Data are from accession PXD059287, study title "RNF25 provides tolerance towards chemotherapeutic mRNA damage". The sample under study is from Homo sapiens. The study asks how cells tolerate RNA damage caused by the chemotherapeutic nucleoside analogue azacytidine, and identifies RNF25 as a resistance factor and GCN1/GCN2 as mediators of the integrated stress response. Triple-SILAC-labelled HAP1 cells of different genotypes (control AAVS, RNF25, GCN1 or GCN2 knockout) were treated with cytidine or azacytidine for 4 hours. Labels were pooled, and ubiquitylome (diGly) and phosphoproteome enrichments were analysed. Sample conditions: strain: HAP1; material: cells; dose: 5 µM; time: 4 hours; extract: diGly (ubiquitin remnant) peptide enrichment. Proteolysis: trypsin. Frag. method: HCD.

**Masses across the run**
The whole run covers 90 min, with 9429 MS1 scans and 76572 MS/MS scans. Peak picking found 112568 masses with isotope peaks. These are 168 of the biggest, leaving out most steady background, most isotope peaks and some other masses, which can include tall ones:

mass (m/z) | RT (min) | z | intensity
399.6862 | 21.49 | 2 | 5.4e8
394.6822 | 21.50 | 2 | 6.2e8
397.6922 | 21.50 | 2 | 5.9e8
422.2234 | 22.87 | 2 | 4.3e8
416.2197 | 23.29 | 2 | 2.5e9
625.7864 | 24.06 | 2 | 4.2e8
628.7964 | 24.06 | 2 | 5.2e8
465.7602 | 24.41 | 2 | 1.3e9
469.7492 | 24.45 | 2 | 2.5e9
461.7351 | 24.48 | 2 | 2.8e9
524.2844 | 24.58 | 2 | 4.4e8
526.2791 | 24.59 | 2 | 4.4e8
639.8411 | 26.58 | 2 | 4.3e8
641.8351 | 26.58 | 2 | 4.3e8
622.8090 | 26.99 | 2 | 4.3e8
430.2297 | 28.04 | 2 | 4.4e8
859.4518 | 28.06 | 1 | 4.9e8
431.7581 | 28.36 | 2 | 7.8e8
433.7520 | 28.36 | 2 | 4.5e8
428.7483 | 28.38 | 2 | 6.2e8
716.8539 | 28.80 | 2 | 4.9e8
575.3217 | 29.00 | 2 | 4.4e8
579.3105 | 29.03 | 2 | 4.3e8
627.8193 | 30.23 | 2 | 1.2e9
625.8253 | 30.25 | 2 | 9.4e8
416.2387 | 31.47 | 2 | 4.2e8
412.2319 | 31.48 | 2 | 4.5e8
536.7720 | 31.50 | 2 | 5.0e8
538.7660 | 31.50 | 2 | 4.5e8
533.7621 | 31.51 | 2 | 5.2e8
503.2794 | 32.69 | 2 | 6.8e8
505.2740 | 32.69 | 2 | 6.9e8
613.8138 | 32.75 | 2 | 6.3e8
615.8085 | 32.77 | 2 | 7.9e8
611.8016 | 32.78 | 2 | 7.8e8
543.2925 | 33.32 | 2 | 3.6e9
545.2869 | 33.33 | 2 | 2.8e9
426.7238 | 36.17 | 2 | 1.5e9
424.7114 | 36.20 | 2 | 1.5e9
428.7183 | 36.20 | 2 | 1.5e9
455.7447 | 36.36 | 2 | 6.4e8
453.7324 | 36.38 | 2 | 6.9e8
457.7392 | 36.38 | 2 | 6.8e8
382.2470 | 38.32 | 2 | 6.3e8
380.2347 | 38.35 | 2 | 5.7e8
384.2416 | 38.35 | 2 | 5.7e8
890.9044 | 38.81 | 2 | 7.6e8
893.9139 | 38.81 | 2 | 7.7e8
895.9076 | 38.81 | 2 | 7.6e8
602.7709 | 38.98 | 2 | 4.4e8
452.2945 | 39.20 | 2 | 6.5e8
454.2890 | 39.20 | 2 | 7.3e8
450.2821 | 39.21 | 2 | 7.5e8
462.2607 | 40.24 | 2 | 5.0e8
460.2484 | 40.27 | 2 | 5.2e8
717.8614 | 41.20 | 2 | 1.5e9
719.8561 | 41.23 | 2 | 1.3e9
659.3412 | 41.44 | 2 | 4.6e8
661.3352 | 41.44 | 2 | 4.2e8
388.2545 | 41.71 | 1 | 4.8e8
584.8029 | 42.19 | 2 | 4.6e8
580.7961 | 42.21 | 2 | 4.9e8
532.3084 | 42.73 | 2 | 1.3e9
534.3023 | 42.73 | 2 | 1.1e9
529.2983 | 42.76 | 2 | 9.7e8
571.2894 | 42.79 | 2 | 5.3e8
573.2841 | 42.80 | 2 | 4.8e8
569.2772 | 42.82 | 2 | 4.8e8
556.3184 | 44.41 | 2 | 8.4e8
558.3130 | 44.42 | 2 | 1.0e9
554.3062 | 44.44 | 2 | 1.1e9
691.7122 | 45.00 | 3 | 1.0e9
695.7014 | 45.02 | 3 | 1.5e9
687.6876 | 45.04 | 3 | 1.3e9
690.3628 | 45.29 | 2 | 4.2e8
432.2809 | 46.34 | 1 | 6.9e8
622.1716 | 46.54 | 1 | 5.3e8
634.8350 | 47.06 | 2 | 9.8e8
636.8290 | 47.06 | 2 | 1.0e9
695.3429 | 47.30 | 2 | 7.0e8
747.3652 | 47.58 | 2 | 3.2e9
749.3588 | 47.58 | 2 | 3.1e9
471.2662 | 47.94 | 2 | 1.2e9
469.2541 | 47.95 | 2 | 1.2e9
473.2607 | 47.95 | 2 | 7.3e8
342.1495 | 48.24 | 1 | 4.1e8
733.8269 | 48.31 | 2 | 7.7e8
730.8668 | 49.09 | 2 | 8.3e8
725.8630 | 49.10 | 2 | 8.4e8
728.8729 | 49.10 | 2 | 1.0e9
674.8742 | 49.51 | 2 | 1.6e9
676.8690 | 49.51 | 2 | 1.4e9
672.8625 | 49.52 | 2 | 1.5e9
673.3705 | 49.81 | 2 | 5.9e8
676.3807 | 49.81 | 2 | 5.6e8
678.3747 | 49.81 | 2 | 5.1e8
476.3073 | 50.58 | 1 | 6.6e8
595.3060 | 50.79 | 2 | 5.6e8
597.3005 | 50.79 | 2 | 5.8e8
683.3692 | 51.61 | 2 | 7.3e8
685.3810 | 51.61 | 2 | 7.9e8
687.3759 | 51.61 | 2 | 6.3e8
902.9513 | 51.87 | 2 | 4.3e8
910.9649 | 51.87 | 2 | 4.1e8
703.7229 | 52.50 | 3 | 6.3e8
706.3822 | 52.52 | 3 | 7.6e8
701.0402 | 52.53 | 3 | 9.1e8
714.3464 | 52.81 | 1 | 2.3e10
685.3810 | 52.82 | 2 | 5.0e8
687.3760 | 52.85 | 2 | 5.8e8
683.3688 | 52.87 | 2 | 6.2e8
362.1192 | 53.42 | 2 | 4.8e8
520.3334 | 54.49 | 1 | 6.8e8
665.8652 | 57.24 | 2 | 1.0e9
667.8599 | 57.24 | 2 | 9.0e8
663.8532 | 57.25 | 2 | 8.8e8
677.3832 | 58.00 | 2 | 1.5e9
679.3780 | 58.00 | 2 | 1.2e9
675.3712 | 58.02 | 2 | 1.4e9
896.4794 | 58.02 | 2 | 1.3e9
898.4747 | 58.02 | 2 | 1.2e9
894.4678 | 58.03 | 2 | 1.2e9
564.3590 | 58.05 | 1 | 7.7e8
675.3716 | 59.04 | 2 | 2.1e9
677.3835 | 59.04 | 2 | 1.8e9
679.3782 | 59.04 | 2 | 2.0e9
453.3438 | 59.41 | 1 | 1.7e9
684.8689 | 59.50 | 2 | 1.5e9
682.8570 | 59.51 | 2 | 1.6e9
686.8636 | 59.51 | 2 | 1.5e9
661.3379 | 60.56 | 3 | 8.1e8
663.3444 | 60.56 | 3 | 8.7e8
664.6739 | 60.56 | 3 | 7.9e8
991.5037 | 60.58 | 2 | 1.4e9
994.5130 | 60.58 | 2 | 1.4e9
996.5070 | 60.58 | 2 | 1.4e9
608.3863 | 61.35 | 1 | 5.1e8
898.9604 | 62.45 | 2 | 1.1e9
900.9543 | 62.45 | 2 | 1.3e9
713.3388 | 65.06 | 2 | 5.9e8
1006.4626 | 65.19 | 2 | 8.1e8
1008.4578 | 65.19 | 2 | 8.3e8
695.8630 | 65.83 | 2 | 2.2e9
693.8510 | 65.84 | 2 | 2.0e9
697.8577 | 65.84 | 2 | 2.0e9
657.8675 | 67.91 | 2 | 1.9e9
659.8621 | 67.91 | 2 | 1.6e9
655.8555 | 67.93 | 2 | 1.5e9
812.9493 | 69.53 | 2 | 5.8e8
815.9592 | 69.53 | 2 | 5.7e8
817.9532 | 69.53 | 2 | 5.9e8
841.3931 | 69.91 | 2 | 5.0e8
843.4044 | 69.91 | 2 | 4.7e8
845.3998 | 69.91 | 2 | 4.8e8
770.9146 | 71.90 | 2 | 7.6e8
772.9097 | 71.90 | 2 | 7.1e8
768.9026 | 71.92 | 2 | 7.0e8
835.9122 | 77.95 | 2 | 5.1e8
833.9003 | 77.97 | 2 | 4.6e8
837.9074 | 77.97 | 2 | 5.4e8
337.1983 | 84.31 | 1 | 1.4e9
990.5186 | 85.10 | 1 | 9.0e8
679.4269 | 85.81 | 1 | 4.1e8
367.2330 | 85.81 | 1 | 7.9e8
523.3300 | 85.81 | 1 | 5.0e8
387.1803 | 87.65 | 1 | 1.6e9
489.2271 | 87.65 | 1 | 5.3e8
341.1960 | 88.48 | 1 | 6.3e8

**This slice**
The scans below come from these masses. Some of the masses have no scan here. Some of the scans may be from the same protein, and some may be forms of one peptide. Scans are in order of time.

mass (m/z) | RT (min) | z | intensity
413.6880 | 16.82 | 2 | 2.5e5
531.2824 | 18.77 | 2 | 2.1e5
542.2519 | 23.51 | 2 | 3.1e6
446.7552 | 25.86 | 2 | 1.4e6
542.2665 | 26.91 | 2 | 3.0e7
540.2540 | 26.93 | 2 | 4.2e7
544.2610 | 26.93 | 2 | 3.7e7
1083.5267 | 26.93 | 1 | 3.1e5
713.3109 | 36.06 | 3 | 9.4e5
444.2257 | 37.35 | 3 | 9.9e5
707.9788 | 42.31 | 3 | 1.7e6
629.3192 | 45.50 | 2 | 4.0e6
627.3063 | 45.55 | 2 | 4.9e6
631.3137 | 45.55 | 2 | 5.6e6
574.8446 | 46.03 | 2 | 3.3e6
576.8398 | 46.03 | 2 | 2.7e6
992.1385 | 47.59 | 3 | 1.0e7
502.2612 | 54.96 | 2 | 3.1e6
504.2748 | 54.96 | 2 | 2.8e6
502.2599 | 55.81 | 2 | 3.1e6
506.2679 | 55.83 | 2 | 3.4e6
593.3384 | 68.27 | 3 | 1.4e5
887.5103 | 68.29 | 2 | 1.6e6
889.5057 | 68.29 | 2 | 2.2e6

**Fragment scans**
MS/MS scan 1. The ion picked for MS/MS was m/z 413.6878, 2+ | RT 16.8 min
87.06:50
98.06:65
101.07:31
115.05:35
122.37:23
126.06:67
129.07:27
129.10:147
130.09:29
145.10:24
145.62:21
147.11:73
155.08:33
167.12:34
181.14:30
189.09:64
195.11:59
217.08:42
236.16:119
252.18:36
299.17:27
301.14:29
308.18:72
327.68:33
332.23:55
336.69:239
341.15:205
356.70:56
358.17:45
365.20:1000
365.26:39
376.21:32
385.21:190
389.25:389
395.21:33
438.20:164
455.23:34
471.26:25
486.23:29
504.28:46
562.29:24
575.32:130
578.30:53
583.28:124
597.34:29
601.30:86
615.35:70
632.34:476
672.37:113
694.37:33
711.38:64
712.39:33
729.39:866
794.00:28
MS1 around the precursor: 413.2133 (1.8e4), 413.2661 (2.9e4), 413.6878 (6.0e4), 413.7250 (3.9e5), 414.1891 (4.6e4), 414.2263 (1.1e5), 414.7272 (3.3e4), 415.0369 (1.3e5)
Call: no peptide assigned

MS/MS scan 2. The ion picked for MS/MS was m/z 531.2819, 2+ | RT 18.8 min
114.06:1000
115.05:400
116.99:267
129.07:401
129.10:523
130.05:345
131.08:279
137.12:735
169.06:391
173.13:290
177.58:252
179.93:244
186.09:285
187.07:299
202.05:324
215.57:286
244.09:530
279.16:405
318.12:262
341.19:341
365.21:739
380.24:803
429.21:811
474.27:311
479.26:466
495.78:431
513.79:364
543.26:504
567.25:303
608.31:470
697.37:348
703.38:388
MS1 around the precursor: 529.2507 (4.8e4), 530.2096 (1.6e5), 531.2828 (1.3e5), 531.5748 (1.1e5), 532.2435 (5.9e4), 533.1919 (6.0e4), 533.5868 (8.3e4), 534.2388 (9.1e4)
Call: unidentified

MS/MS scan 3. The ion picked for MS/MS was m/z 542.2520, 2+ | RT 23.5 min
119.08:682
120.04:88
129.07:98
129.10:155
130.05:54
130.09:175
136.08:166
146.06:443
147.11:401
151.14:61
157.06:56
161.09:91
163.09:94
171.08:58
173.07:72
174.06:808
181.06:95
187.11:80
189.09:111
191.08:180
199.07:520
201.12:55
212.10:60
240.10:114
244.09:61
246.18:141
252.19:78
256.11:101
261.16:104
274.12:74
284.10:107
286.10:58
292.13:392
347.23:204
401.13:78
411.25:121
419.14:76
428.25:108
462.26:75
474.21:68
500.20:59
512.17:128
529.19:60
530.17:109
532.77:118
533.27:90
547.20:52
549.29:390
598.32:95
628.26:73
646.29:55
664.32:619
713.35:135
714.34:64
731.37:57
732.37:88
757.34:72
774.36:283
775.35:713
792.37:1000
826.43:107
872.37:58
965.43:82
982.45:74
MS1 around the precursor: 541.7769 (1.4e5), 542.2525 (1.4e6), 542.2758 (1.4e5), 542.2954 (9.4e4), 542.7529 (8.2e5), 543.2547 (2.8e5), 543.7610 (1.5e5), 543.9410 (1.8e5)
Call: TW[+3.9949]QDSDTVK
Probability: 90%
Fragment ions:
y1: 147.11
y2: 246.18
y3: 347.23
y4: 462.26
y5: 549.29
y6: 664.32
y7: 792.37
y8: 982.45
b2: 292.13
y1-H2O: 129.10
y1-NH3: 130.09
y7-H2O: 774.36
y7-NH3: 775.35
y8-NH3: 965.43
b2-H2O: 274.12
internal TV: 201.12
internal QD: 244.09
internal DSDT: 419.14

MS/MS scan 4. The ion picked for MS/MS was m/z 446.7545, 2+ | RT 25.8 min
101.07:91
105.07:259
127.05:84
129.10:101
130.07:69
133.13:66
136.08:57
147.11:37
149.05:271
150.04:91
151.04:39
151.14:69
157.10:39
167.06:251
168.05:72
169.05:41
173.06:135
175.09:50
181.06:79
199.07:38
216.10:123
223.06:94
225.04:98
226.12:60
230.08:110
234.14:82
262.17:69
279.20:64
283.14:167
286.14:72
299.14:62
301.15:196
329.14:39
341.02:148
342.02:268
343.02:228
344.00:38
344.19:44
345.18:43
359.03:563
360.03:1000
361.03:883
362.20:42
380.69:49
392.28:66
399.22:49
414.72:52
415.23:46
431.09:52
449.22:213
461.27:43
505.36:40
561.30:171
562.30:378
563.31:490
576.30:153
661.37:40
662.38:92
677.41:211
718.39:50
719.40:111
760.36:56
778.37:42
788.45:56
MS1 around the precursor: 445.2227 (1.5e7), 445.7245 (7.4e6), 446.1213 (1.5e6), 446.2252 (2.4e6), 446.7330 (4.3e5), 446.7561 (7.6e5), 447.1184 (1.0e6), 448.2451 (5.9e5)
Call: SQGDILQK[+4.0251]
Probability: 80%
Fragment ions:
y1: 151.14
y2: 279.20
y3: 392.28
y4: 505.36
y6: 677.41
b2: 216.10
y1-H2O: 133.13
y2-NH3: 262.17
y7-NH3: 788.45
b2-NH3: 199.07
imm(Q): 101.07

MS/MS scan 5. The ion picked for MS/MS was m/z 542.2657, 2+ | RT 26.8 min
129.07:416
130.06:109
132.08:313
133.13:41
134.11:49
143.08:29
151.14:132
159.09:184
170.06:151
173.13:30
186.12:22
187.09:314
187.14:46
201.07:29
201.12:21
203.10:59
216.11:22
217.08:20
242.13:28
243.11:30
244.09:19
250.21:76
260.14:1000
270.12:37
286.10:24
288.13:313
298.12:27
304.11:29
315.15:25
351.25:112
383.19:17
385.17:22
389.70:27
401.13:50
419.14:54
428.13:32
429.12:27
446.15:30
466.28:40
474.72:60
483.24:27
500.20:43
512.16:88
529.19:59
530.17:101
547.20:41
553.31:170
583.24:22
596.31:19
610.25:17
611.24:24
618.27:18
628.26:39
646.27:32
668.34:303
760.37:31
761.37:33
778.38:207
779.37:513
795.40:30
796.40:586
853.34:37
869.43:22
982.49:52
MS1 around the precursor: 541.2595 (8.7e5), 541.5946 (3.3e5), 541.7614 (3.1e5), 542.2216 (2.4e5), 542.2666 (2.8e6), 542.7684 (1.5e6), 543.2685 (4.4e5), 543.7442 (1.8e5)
Call: TWQDSDTVK[+4.0251]
Probability: 99%
Fragment ions:
y1: 151.14
y2: 250.21
y3: 351.25
y4: 466.28
y5: 553.31
y6: 668.34
y7: 796.40
y8: 982.49
b2: 288.13
y1-H2O: 133.13
y1-NH3: 134.11
y7-H2O: 778.38
y7-NH3: 779.37
y7-H2O^2: 389.70
b2-H2O: 270.12
a2: 260.14
internal TV-CO: 173.13
internal TV: 201.12
internal DT: 217.08
internal QD: 244.09
internal SDT-H2O: 286.10
internal SDT: 304.11
internal WQ: 315.15
internal DSDT: 419.14
internal QDSD: 446.15
imm(W): 159.09

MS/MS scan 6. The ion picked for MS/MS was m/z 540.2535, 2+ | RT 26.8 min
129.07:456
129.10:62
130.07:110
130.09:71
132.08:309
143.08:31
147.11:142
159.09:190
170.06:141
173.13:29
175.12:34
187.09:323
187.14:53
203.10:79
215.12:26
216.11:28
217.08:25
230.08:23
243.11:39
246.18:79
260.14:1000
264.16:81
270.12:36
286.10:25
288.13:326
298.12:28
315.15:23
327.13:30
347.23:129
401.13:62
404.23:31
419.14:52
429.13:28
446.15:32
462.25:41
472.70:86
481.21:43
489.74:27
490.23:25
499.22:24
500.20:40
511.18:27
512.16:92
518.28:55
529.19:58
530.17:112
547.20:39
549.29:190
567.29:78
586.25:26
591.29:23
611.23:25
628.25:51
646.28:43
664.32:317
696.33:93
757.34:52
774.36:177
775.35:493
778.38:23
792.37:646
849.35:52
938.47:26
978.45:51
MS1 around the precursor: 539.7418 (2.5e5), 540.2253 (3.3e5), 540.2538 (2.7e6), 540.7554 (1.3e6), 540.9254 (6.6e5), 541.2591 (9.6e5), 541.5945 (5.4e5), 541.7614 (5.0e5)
Compared with scan 3, the neutral mass is about 4.00 Da lighter. Shared peaks include scan 3's y1, y2, y3, y4, y5, y6 and y7. Moved by the same mass: that scan's b2 to 288.13, y8 to 978.45.
Call: TWQDSDTVK
Probability: 99%
Fragment ions:
y1: 147.11
y2: 246.18
y3: 347.23
y4: 462.25
y5: 549.29
y6: 664.32
y7: 792.37
y8: 978.45
b2: 288.13
y1-H2O: 129.10
y1-NH3: 130.09
y7-H2O: 774.36
y7-NH3: 775.35
y8-NH3^2: 481.21
b2-H2O: 270.12
a2: 260.14
internal DT: 217.08
internal WQ: 315.15
internal DSDT: 419.14
internal QDSD: 446.15
imm(W): 159.09

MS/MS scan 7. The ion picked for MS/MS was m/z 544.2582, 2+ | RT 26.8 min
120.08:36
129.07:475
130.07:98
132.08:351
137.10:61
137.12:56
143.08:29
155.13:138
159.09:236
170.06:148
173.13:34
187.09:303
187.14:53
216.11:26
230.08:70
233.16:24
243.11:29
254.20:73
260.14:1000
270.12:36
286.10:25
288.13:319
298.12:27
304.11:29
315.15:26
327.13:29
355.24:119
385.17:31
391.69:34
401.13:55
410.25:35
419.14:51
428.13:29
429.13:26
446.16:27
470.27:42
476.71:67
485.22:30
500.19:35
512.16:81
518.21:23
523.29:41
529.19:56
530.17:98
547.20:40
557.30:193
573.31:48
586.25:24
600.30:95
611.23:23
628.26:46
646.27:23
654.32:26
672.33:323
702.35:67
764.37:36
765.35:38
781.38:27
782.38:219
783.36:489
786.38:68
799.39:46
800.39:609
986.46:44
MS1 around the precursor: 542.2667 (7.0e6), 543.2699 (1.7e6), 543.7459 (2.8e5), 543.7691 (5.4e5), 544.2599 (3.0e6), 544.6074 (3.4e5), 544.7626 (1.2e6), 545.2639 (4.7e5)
Against scan 6, this peptide measures about 8.01 Da heavier. Recurring here: that scan's b2. Shifted by that mass: that scan's y1 to 155.13, y2 to 254.20, y3 to 355.24, y4 to 470.27, y5 to 557.30.
Call: TWQDSDTVK[+8.0142]
Probability: 90%
Fragment ions:
y1: 155.13
y2: 254.20
y3: 355.24
y4: 470.27
y5: 557.30
y6: 672.33
y7: 800.39
y8: 986.46
b2: 288.13
y1-H2O: 137.12
y6-H2O: 654.32
y7-H2O: 782.38
y7-NH3: 783.36
y7-H2O^2: 391.69
y8-NH3^2: 485.22
b2-H2O: 270.12
a2: 260.14
internal SDT-H2O: 286.10
internal SDT: 304.11
internal WQ: 315.15
internal DSDT: 419.14
internal QDSD: 446.16
imm(W): 159.09

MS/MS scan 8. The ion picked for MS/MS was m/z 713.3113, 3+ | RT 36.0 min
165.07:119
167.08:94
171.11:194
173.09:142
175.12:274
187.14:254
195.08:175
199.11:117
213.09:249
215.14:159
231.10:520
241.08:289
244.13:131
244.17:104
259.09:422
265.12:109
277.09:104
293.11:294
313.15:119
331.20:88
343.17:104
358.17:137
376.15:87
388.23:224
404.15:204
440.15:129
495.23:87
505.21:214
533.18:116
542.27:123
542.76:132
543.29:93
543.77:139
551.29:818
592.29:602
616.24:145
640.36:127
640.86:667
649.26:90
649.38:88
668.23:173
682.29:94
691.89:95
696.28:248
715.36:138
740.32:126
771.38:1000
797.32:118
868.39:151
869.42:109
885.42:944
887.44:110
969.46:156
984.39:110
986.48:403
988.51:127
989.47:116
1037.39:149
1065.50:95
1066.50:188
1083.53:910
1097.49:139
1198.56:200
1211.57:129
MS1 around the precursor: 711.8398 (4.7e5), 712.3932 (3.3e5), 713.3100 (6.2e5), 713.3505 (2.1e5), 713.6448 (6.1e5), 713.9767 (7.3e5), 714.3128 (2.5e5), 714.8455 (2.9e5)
Call: EEYEM[+15.9949]K[+114.0429]DPTNGYYNVR
Probability: 99%
Fragment ions:
y1: 175.12
y3: 388.23
y4: 551.29
y6: 771.38
y7: 885.42
y8: 986.48
y9: 1083.53
y9^2: 542.27
y10: 1198.56
b2: 259.09
y7-NH3: 868.39
y8-NH3: 969.46
y9-NH3: 1066.50
b2-H2O: 241.08
b3-H2O: 404.15
b4-H2O: 533.18
b7-H2O: 1037.39
a2: 231.10
internal PT-CO: 171.11
internal PT: 199.11
internal DP: 213.09
internal EY-CO: 265.12
internal EM[+15.9949]: 277.09
internal EY: 293.11
internal PTN: 313.15
internal K[+114.0429]D: 358.17
internal YEM[+15.9949]: 440.15
internal M[+15.9949]K[+114.0429]D: 505.21
internal YEM[+15.9949]K[+114.0429]: 682.29
y9^2 13C: 542.76

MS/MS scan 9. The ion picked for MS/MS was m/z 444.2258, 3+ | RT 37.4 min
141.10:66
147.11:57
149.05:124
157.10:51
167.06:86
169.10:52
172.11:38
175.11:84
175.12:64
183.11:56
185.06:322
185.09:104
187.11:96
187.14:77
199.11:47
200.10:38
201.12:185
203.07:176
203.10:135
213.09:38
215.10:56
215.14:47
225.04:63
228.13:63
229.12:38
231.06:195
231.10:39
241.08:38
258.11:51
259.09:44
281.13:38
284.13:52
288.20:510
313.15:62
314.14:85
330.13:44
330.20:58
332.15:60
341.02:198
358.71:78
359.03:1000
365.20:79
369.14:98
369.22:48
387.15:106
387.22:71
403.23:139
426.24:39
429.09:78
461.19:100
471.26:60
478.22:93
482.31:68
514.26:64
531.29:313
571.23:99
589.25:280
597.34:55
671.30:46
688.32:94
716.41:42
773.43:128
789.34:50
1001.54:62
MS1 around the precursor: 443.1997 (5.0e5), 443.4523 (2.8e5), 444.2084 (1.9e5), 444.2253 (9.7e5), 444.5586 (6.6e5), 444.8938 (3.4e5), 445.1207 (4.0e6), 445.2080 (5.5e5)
Call: DDVDLK[+114.0429]QDLR
Probability: 99%
Fragment ions:
y1: 175.12
y2: 288.20
y3: 403.23
y4: 531.29
y5: 773.43
y5^2: 387.22
y7: 1001.54
b2: 231.06
b3: 330.13
y4-NH3: 514.26
a2: 203.07
internal DLK[+114.0429]: 471.26

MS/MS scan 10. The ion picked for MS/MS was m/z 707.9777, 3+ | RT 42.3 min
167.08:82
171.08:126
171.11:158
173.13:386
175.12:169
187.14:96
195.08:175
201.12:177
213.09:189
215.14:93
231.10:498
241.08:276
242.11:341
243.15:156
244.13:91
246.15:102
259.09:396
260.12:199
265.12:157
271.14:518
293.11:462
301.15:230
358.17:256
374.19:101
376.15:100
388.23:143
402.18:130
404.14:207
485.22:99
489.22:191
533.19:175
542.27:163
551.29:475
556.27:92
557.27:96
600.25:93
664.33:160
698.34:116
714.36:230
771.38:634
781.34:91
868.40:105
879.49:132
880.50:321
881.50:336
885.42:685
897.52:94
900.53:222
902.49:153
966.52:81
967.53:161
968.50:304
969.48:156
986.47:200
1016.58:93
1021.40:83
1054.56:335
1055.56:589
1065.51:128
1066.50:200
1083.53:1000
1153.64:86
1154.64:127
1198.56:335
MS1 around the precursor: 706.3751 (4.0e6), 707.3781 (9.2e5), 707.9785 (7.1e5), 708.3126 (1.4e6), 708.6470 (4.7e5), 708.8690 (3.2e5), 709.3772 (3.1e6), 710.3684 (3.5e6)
Compared with scan 8, this peptide measures about 16.00 Da lighter. Recurring here: scan 8's y3, y4, y6, y7, y8, y9, y9^2 and y10.
Call: EEYEMK[+114.0429]DPTNGYYNVR
Probability: 99%
Fragment ions:
y1: 175.12
y3: 388.23
y4: 551.29
y5: 714.36
y6: 771.38
y7: 885.42
y8: 986.47
y9: 1083.53
y9^2: 542.27
y10: 1198.56
b2: 259.09
y7-NH3: 868.40
y9-H2O: 1065.51
y9-NH3: 1066.50
b2-H2O: 241.08
b3-H2O: 404.14
b4-H2O: 533.19
b7-H2O: 1021.40
a2: 231.10
internal DP: 213.09
internal EY-CO: 265.12
internal EY: 293.11
internal K[+114.0429]D: 358.17
internal MK[+114.0429]: 374.19
internal MK[+114.0429]D: 489.22
internal K[+114.0429]DPT: 556.27

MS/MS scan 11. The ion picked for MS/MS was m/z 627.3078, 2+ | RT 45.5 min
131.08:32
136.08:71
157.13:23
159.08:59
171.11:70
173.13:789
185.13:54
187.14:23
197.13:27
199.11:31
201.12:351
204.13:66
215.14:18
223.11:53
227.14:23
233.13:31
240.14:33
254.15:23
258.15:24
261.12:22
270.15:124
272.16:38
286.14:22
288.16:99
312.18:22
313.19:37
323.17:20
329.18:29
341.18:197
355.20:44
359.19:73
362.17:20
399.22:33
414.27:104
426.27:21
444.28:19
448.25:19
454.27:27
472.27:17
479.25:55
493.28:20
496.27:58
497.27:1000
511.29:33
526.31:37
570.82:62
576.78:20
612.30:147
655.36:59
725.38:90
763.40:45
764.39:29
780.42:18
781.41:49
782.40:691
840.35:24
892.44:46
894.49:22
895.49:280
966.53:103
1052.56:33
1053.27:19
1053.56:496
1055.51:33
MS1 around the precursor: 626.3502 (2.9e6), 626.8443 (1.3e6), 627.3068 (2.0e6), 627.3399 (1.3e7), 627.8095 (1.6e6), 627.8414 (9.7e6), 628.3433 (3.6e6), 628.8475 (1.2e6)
Call: TPYEAYDPIGK
Probability: 90%
Fragment ions:
y2: 204.13
y4: 414.27
y7: 763.40
y8: 892.44
y9: 1055.51
y10^2: 576.78
b2: 199.11
b3: 362.17
b7: 840.35
y5-H2O: 511.29
a2: 171.11
imm(Y): 136.08

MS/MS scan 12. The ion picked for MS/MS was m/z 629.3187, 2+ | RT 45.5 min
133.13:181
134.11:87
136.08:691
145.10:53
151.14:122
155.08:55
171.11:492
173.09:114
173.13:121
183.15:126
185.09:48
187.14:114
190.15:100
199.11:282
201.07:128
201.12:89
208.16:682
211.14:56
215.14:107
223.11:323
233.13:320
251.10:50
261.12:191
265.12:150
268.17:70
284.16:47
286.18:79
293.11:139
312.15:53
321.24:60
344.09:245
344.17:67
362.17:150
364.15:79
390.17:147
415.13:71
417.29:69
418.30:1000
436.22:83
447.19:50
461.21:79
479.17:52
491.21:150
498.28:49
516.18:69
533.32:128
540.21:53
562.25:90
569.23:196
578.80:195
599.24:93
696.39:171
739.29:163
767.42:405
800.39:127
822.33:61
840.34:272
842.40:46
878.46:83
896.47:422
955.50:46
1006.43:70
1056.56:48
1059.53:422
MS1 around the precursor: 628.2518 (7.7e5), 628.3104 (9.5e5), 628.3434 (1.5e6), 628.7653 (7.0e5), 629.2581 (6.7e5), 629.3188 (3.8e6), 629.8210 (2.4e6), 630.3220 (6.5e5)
Against scan 11, this peptide measures about 4.02 Da heavier. Shared peaks include that scan's b2, b3 and b7. Moved by the same mass: that scan's y2 to 208.16, y4 to 418.30, y7 to 767.42, y8 to 896.47, y9 to 1059.53.
Call: TPYEAYDPIGK[+4.0251]
Probability: 99%
Fragment ions:
y1: 151.14
y2: 208.16
y3: 321.24
y4: 418.30
y5: 533.32
y6: 696.39
y7: 767.42
y8: 896.47
y9: 1059.53
y10^2: 578.80
b2: 199.11
b3: 362.17
b4: 491.21
b5: 562.25
b7: 840.34
y1-H2O: 133.13
y1-NH3: 134.11
y2-H2O: 190.15
y8-H2O: 878.46
b7-H2O: 822.33
a2: 171.11
internal PI-CO: 183.15
internal PI: 211.14
internal PY-CO: 233.13
internal PY: 261.12
internal YE-CO: 265.12
internal PIG: 268.17
internal YE: 293.11
internal YEA: 364.15
internal PYE: 390.17
internal AYDP: 447.19
internal PYEA: 461.21
internal EAYD: 479.17
internal PYEAYD: 739.29
imm(Y): 136.08

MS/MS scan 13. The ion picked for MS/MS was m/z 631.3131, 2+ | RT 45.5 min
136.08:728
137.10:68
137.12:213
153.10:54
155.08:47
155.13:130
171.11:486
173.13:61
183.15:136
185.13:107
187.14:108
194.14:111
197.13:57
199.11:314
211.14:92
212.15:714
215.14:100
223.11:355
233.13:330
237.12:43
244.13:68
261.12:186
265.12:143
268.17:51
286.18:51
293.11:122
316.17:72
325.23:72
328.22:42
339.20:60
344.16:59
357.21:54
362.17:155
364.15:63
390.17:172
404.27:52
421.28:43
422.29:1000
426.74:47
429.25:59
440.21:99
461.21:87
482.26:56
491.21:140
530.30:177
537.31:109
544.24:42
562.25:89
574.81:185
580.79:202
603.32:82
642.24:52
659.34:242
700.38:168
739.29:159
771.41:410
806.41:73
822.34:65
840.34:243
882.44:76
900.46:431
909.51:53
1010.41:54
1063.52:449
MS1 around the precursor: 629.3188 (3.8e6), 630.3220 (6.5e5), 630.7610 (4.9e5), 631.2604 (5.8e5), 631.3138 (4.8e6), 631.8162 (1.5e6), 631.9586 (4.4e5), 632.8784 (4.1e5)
Compared with scan 11, this peptide measures about 8.01 Da heavier. The peaks in common include scan 11's b2, b3 and b7. Moved by the same mass: scan 11's y2 to 212.15, y4 to 422.29, y7 to 771.41, y8 to 900.46, y9 to 1063.52.
Call: TPYEAYDPIGK[+8.0142]
Probability: 99%
Fragment ions:
y1: 155.13
y2: 212.15
y3: 325.23
y4: 422.29
y5: 537.31
y6: 700.38
y7: 771.41
y8: 900.46
y9: 1063.52
y10^2: 580.79
b2: 199.11
b3: 362.17
b4: 491.21
b5: 562.25
b7: 840.34
y1-H2O: 137.12
y4-H2O: 404.27
y8-H2O: 882.44
b3-H2O: 344.16
b5-H2O: 544.24
b7-H2O: 822.34
a2: 171.11
internal PI-CO: 183.15
internal PI: 211.14
internal PY-CO: 233.13
internal PY: 261.12
internal YE-CO: 265.12
internal PIG: 268.17
internal YE: 293.11
internal YEA: 364.15
internal PYE: 390.17
internal PYEAYD: 739.29
imm(Y): 136.08

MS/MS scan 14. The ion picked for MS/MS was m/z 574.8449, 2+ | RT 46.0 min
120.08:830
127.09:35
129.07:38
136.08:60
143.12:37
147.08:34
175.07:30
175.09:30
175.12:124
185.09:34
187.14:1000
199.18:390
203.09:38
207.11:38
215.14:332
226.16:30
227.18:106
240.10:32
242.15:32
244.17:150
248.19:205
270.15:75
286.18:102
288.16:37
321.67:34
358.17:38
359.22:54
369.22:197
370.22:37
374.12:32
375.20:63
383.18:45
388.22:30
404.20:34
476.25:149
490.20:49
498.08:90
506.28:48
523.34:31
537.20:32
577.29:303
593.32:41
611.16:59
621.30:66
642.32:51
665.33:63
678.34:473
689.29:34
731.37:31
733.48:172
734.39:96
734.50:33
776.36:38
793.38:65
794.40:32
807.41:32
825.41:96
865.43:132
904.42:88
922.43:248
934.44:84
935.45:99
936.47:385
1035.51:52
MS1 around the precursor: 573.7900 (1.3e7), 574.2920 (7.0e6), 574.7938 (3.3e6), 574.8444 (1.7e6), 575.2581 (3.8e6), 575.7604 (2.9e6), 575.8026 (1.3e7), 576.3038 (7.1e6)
Call: unknown

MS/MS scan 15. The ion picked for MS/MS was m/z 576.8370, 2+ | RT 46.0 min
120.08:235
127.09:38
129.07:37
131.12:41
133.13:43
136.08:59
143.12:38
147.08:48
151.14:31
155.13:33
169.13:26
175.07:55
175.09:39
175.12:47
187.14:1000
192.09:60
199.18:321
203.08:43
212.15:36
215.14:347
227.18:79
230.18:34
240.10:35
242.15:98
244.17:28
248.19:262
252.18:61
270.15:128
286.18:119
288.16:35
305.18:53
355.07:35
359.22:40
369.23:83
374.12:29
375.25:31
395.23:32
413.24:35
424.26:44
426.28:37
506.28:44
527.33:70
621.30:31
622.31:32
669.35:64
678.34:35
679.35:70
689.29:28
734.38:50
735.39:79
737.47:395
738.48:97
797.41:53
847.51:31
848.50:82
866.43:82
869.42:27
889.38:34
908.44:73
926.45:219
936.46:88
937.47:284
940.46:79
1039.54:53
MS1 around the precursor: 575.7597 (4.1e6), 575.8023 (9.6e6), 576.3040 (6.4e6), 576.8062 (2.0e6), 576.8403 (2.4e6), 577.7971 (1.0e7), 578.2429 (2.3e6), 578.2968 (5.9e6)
Call: SSLQPITTLGK[+8.0142]
Probability: 99%
Fragment ions:
y1: 155.13
y2: 212.15
y4: 426.28
y5: 527.33
y7: 737.47
b2: 175.07
b3: 288.16
y8-H2O: 847.51
y8-NH3: 848.50
y8-H2O^2: 424.26
b3-H2O: 270.15
a2: 147.08

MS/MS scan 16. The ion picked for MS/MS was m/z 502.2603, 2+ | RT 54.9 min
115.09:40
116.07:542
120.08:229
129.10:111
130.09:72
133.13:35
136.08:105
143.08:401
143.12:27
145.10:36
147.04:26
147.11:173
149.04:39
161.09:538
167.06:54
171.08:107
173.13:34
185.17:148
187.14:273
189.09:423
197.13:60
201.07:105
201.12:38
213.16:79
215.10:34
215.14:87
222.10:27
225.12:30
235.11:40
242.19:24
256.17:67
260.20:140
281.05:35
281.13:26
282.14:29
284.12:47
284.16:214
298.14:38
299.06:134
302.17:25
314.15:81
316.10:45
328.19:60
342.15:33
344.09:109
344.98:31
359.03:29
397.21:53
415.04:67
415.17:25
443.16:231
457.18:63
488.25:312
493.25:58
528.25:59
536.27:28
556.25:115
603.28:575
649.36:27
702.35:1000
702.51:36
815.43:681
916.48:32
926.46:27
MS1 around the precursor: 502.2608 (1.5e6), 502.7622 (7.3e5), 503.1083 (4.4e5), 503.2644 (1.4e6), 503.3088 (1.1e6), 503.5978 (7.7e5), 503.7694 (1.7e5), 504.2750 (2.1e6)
Call: STIVDC[+125.0477]LK
Probability: 90%
Fragment ions:
y1: 147.11
y2: 260.20
y3: 488.25
y4: 603.28
y5: 702.35
y6: 815.43
y7: 916.48
b2: 189.09
b3: 302.17
y1-H2O: 129.10
y1-NH3: 130.09
y2-H2O: 242.19
b2-H2O: 171.08
b3-H2O: 284.16
a2: 161.09
precursor-H2O^2: 493.25
internal IV-CO: 185.17
internal TI-CO: 187.14
internal TI-H2O: 197.13
internal IV: 213.16
internal VD: 215.10
internal TI: 215.14
internal C[+125.0477]L-CO: 314.15
internal DC[+125.0477]-CO: 316.10
internal IVD: 328.19
internal C[+125.0477]L: 342.15
internal DC[+125.0477]: 344.09
internal VDC[+125.0477]: 443.16
internal DC[+125.0477]L: 457.18
internal IVDC[+125.0477]: 556.25

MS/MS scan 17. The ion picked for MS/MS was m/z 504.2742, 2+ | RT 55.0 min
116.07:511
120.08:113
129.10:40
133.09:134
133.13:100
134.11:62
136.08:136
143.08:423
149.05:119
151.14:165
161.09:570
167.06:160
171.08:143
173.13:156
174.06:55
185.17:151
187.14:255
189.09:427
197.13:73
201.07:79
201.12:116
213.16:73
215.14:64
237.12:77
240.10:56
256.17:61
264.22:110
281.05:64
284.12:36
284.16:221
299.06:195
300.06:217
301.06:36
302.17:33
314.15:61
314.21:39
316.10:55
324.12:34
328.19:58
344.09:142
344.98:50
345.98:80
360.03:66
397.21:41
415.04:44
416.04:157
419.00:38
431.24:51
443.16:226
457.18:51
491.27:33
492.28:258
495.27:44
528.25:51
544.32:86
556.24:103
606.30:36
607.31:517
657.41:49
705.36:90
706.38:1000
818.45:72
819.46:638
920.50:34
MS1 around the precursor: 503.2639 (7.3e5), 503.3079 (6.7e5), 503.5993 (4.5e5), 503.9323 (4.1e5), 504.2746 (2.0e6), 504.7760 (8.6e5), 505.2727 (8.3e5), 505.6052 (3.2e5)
Compared with scan 16, the neutral mass is about 4.03 Da heavier. Recurring here: scan 16's b2 and b3. Moved by the same mass: that scan's y1 to 151.14, y2 to 264.22, y3 to 492.28, y4 to 607.31, y5 to 706.38.
Call: STIVDC[+125.0477]LK[+4.0251]
Probability: 90%
Fragment ions:
y1: 151.14
y2: 264.22
y3: 492.28
y4: 607.31
y5: 706.38
y6: 819.46
y7: 920.50
b2: 189.09
b3: 302.17
y1-H2O: 133.13
y1-NH3: 134.11
b2-H2O: 171.08
b3-H2O: 284.16
a2: 161.09
precursor-H2O^2: 495.27
internal IV-CO: 185.17
internal TI-CO: 187.14
internal TI-H2O: 197.13
internal IV: 213.16
internal TI: 215.14
internal TIV: 314.21
internal DC[+125.0477]-CO: 316.10
internal IVD: 328.19
internal DC[+125.0477]: 344.09
internal VDC[+125.0477]: 443.16
internal DC[+125.0477]L: 457.18
internal IVDC[+125.0477]: 556.24

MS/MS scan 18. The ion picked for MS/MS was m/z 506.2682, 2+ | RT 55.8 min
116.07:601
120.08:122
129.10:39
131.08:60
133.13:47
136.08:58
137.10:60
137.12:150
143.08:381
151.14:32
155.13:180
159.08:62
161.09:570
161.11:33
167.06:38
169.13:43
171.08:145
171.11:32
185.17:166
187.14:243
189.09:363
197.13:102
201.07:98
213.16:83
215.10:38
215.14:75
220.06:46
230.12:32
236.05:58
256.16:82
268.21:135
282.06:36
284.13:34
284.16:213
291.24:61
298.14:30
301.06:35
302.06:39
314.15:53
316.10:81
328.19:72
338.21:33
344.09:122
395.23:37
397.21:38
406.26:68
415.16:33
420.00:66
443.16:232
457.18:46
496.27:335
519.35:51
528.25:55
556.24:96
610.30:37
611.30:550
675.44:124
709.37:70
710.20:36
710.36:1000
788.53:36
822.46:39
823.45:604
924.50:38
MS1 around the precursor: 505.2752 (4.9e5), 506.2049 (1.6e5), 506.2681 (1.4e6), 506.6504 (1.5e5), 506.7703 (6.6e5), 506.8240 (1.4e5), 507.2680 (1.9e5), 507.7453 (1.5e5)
Against scan 16, the neutral mass is about 8.02 Da heavier. Shared peaks include that scan's b2. Shifted by that mass: that scan's y1 to 155.13, y2 to 268.21, y3 to 496.27, y4 to 611.30, y5 to 710.36.
Call: STIVDC[+125.0477]LK[+8.0142]
Probability: 90%
Fragment ions:
y1: 155.13
y2: 268.21
y3: 496.27
y4: 611.30
y5: 710.36
y6: 823.45
y7: 924.50
b2: 189.09
y1-H2O: 137.12
b2-H2O: 171.08
b3-H2O: 284.16
a2: 161.09
internal IV-CO: 185.17
internal TI-CO: 187.14
internal TI-H2O: 197.13
internal IV: 213.16
internal VD: 215.10
internal TI: 215.14
internal DC[+125.0477]-CO: 316.10
internal IVD: 328.19
internal DC[+125.0477]: 344.09
internal VDC[+125.0477]: 443.16
internal DC[+125.0477]L: 457.18
internal IVDC[+125.0477]: 556.24

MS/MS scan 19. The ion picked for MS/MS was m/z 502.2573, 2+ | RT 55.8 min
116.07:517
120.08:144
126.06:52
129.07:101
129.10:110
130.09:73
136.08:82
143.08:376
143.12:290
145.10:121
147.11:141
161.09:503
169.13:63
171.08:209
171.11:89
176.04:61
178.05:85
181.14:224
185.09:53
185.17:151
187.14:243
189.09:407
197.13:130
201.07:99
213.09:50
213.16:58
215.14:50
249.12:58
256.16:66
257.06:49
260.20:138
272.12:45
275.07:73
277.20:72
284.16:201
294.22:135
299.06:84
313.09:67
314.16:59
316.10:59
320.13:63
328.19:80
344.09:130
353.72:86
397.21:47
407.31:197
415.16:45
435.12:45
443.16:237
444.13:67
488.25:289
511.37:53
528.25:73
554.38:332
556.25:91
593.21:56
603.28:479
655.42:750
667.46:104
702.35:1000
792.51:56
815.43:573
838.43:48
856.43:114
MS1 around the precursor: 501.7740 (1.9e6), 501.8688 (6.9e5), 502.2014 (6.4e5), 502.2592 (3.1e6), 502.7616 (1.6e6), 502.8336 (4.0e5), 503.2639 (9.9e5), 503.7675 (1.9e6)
The same precursor as scan 16. The peaks in common include that scan's b2, y1, y2, y3, y4, y5 and y6.
Call: STIVDC[+125.0477]LK
Probability: 90%
Fragment ions:
y1: 147.11
y2: 260.20
y3: 488.25
y4: 603.28
y5: 702.35
y6: 815.43
b2: 189.09
y1-H2O: 129.10
y1-NH3: 130.09
b2-H2O: 171.08
b3-H2O: 284.16
a2: 161.09
internal IVD: 328.19
internal VDC[+125.0477]: 443.16
internal IVDC[+125.0477]: 556.25

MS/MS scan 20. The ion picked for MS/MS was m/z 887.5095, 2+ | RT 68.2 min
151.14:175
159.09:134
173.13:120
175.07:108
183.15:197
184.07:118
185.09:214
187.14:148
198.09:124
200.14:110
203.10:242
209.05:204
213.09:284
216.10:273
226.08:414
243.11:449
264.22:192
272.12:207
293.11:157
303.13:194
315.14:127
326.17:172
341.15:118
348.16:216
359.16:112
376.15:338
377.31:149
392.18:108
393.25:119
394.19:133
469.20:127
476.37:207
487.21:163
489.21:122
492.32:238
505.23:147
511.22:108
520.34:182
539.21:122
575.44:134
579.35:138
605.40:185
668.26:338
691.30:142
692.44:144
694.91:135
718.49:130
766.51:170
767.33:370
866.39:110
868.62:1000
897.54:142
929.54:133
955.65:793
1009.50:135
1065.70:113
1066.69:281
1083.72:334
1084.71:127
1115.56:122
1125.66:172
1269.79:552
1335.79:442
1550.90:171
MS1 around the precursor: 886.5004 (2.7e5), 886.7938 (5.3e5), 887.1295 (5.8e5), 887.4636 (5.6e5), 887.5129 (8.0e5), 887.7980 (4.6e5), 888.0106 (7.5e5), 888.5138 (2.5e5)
Call: TTSSQWQSPPVVVILK[+4.0251]
Probability: 99%
Fragment ions:
y1: 151.14
y2: 264.22
y3: 377.31
y4: 476.37
y5: 575.44
y8: 868.62
y9: 955.65
y11: 1269.79
b2: 203.10
b5: 505.23
b6: 691.30
y10-H2O: 1065.70
y10-NH3: 1066.69
b2-H2O: 185.09
b3-H2O: 272.12
b4-H2O: 359.16
b5-H2O: 487.21
internal SSQ: 303.13
internal PPVV: 393.25
internal SSQW: 489.21
internal PPVVV: 492.32
internal PPVVVI: 605.40
imm(W): 159.09

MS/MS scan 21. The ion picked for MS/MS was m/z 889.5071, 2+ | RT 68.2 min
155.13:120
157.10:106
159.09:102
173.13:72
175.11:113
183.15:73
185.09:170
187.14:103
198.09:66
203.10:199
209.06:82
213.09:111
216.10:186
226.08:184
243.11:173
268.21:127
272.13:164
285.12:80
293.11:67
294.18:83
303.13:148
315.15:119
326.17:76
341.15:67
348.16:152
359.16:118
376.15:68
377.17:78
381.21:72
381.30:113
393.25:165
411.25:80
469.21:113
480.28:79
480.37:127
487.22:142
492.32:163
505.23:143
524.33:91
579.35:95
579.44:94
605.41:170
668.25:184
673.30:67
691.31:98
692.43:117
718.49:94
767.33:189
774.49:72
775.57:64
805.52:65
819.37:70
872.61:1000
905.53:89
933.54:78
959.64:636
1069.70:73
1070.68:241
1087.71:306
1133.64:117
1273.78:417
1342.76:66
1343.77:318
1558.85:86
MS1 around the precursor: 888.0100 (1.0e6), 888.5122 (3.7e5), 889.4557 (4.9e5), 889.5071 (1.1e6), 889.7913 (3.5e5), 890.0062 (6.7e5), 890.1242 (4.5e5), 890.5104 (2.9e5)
Against scan 20, the neutral mass is about 4.00 Da heavier. The peaks in common include that scan's b2, b5 and b6. Moved by the same mass: that scan's y1 to 155.13, y3 to 381.30, y4 to 480.37, y5 to 579.44, y8 to 872.61.
Call: TTSSQWQSPPVVVILK[+8.0142]
Probability: 99%
Fragment ions:
y1: 155.13
y2: 268.21
y3: 381.30
y4: 480.37
y5: 579.44
y7: 775.57
y8: 872.61
y9: 959.64
y10: 1087.71
y11: 1273.78
b2: 203.10
b4: 377.17
b5: 505.23
b6: 691.31
b7: 819.37
y10-H2O: 1069.70
y10-NH3: 1070.68
y14-NH3: 1558.85
b2-H2O: 185.09
b3-H2O: 272.13
b4-H2O: 359.16
b5-H2O: 487.22
b6-H2O: 673.30
a2: 175.11
internal SQ-H2O: 198.09
internal SQ: 216.10
internal SSQ-H2O: 285.12
internal PPV: 294.18
internal SSQ: 303.13
internal QW: 315.15
internal SPPV: 381.21
internal PPVVV: 492.32
internal PPVVVI: 605.41
imm(W): 159.09

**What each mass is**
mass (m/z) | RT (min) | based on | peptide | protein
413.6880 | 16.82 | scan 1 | unknown | -
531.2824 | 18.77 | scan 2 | unknown | -
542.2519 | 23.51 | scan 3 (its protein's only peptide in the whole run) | TW[+3.9949]QDSDTVK | TOR1AIP2 (rests on one peptide)
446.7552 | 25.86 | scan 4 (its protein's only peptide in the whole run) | SQGDILQK[+4.0251] (uncertain) | GCFC2, if the peptide is right (rests on one peptide)
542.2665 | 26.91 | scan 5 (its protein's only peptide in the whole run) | TWQDSDTVK[+4.0251] | TOR1AIP2 (rests on one peptide)
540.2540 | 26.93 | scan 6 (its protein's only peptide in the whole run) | TWQDSDTVK | TOR1AIP2 (rests on one peptide)
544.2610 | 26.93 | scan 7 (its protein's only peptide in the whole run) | TWQDSDTVK[+8.0142] | TOR1AIP2 (rests on one peptide)
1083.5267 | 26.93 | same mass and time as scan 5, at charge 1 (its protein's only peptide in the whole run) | TWQDSDTVK[+4.0251] | TOR1AIP2 (rests on one peptide)
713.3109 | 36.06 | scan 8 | EEYEM[+15.9949]K[+114.0429]DPTNGYYNVR | KIRREL1
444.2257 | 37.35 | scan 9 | DDVDLK[+114.0429]QDLR | KIRREL1
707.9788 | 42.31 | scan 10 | EEYEMK[+114.0429]DPTNGYYNVR | KIRREL1
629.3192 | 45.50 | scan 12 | TPYEAYDPIGK[+4.0251] | KIRREL1
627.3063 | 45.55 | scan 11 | TPYEAYDPIGK | KIRREL1
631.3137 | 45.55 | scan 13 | TPYEAYDPIGK[+8.0142] | KIRREL1
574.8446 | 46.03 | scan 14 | unknown | -
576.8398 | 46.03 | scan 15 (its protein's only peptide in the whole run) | SSLQPITTLGK[+8.0142] | PTK7 (rests on one peptide)
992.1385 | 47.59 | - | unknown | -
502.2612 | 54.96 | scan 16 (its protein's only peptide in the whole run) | STIVDC[+125.0477]LK | AP1G1 (rests on one peptide)
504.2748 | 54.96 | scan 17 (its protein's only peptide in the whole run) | STIVDC[+125.0477]LK[+4.0251] | AP1G1 (rests on one peptide)
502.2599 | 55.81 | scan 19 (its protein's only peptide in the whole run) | STIVDC[+125.0477]LK | AP1G1 (rests on one peptide)
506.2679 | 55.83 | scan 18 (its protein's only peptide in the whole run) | STIVDC[+125.0477]LK[+8.0142] | AP1G1 (rests on one peptide)
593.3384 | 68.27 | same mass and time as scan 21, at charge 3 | TTSSQWQSPPVVVILK[+8.0142] | ORC3
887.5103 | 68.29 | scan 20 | TTSSQWQSPPVVVILK[+4.0251] | ORC3
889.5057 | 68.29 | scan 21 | TTSSQWQSPPVVVILK[+8.0142] | ORC3

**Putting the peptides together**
- Scans 8, 9, 10, 11, 12 and 13: 3 peptides of Kin of IRRE-like protein 1 (KIRREL1, Q96J84). These scans cover residues 577-586, 594-609 and 719-729 of its 757 residues.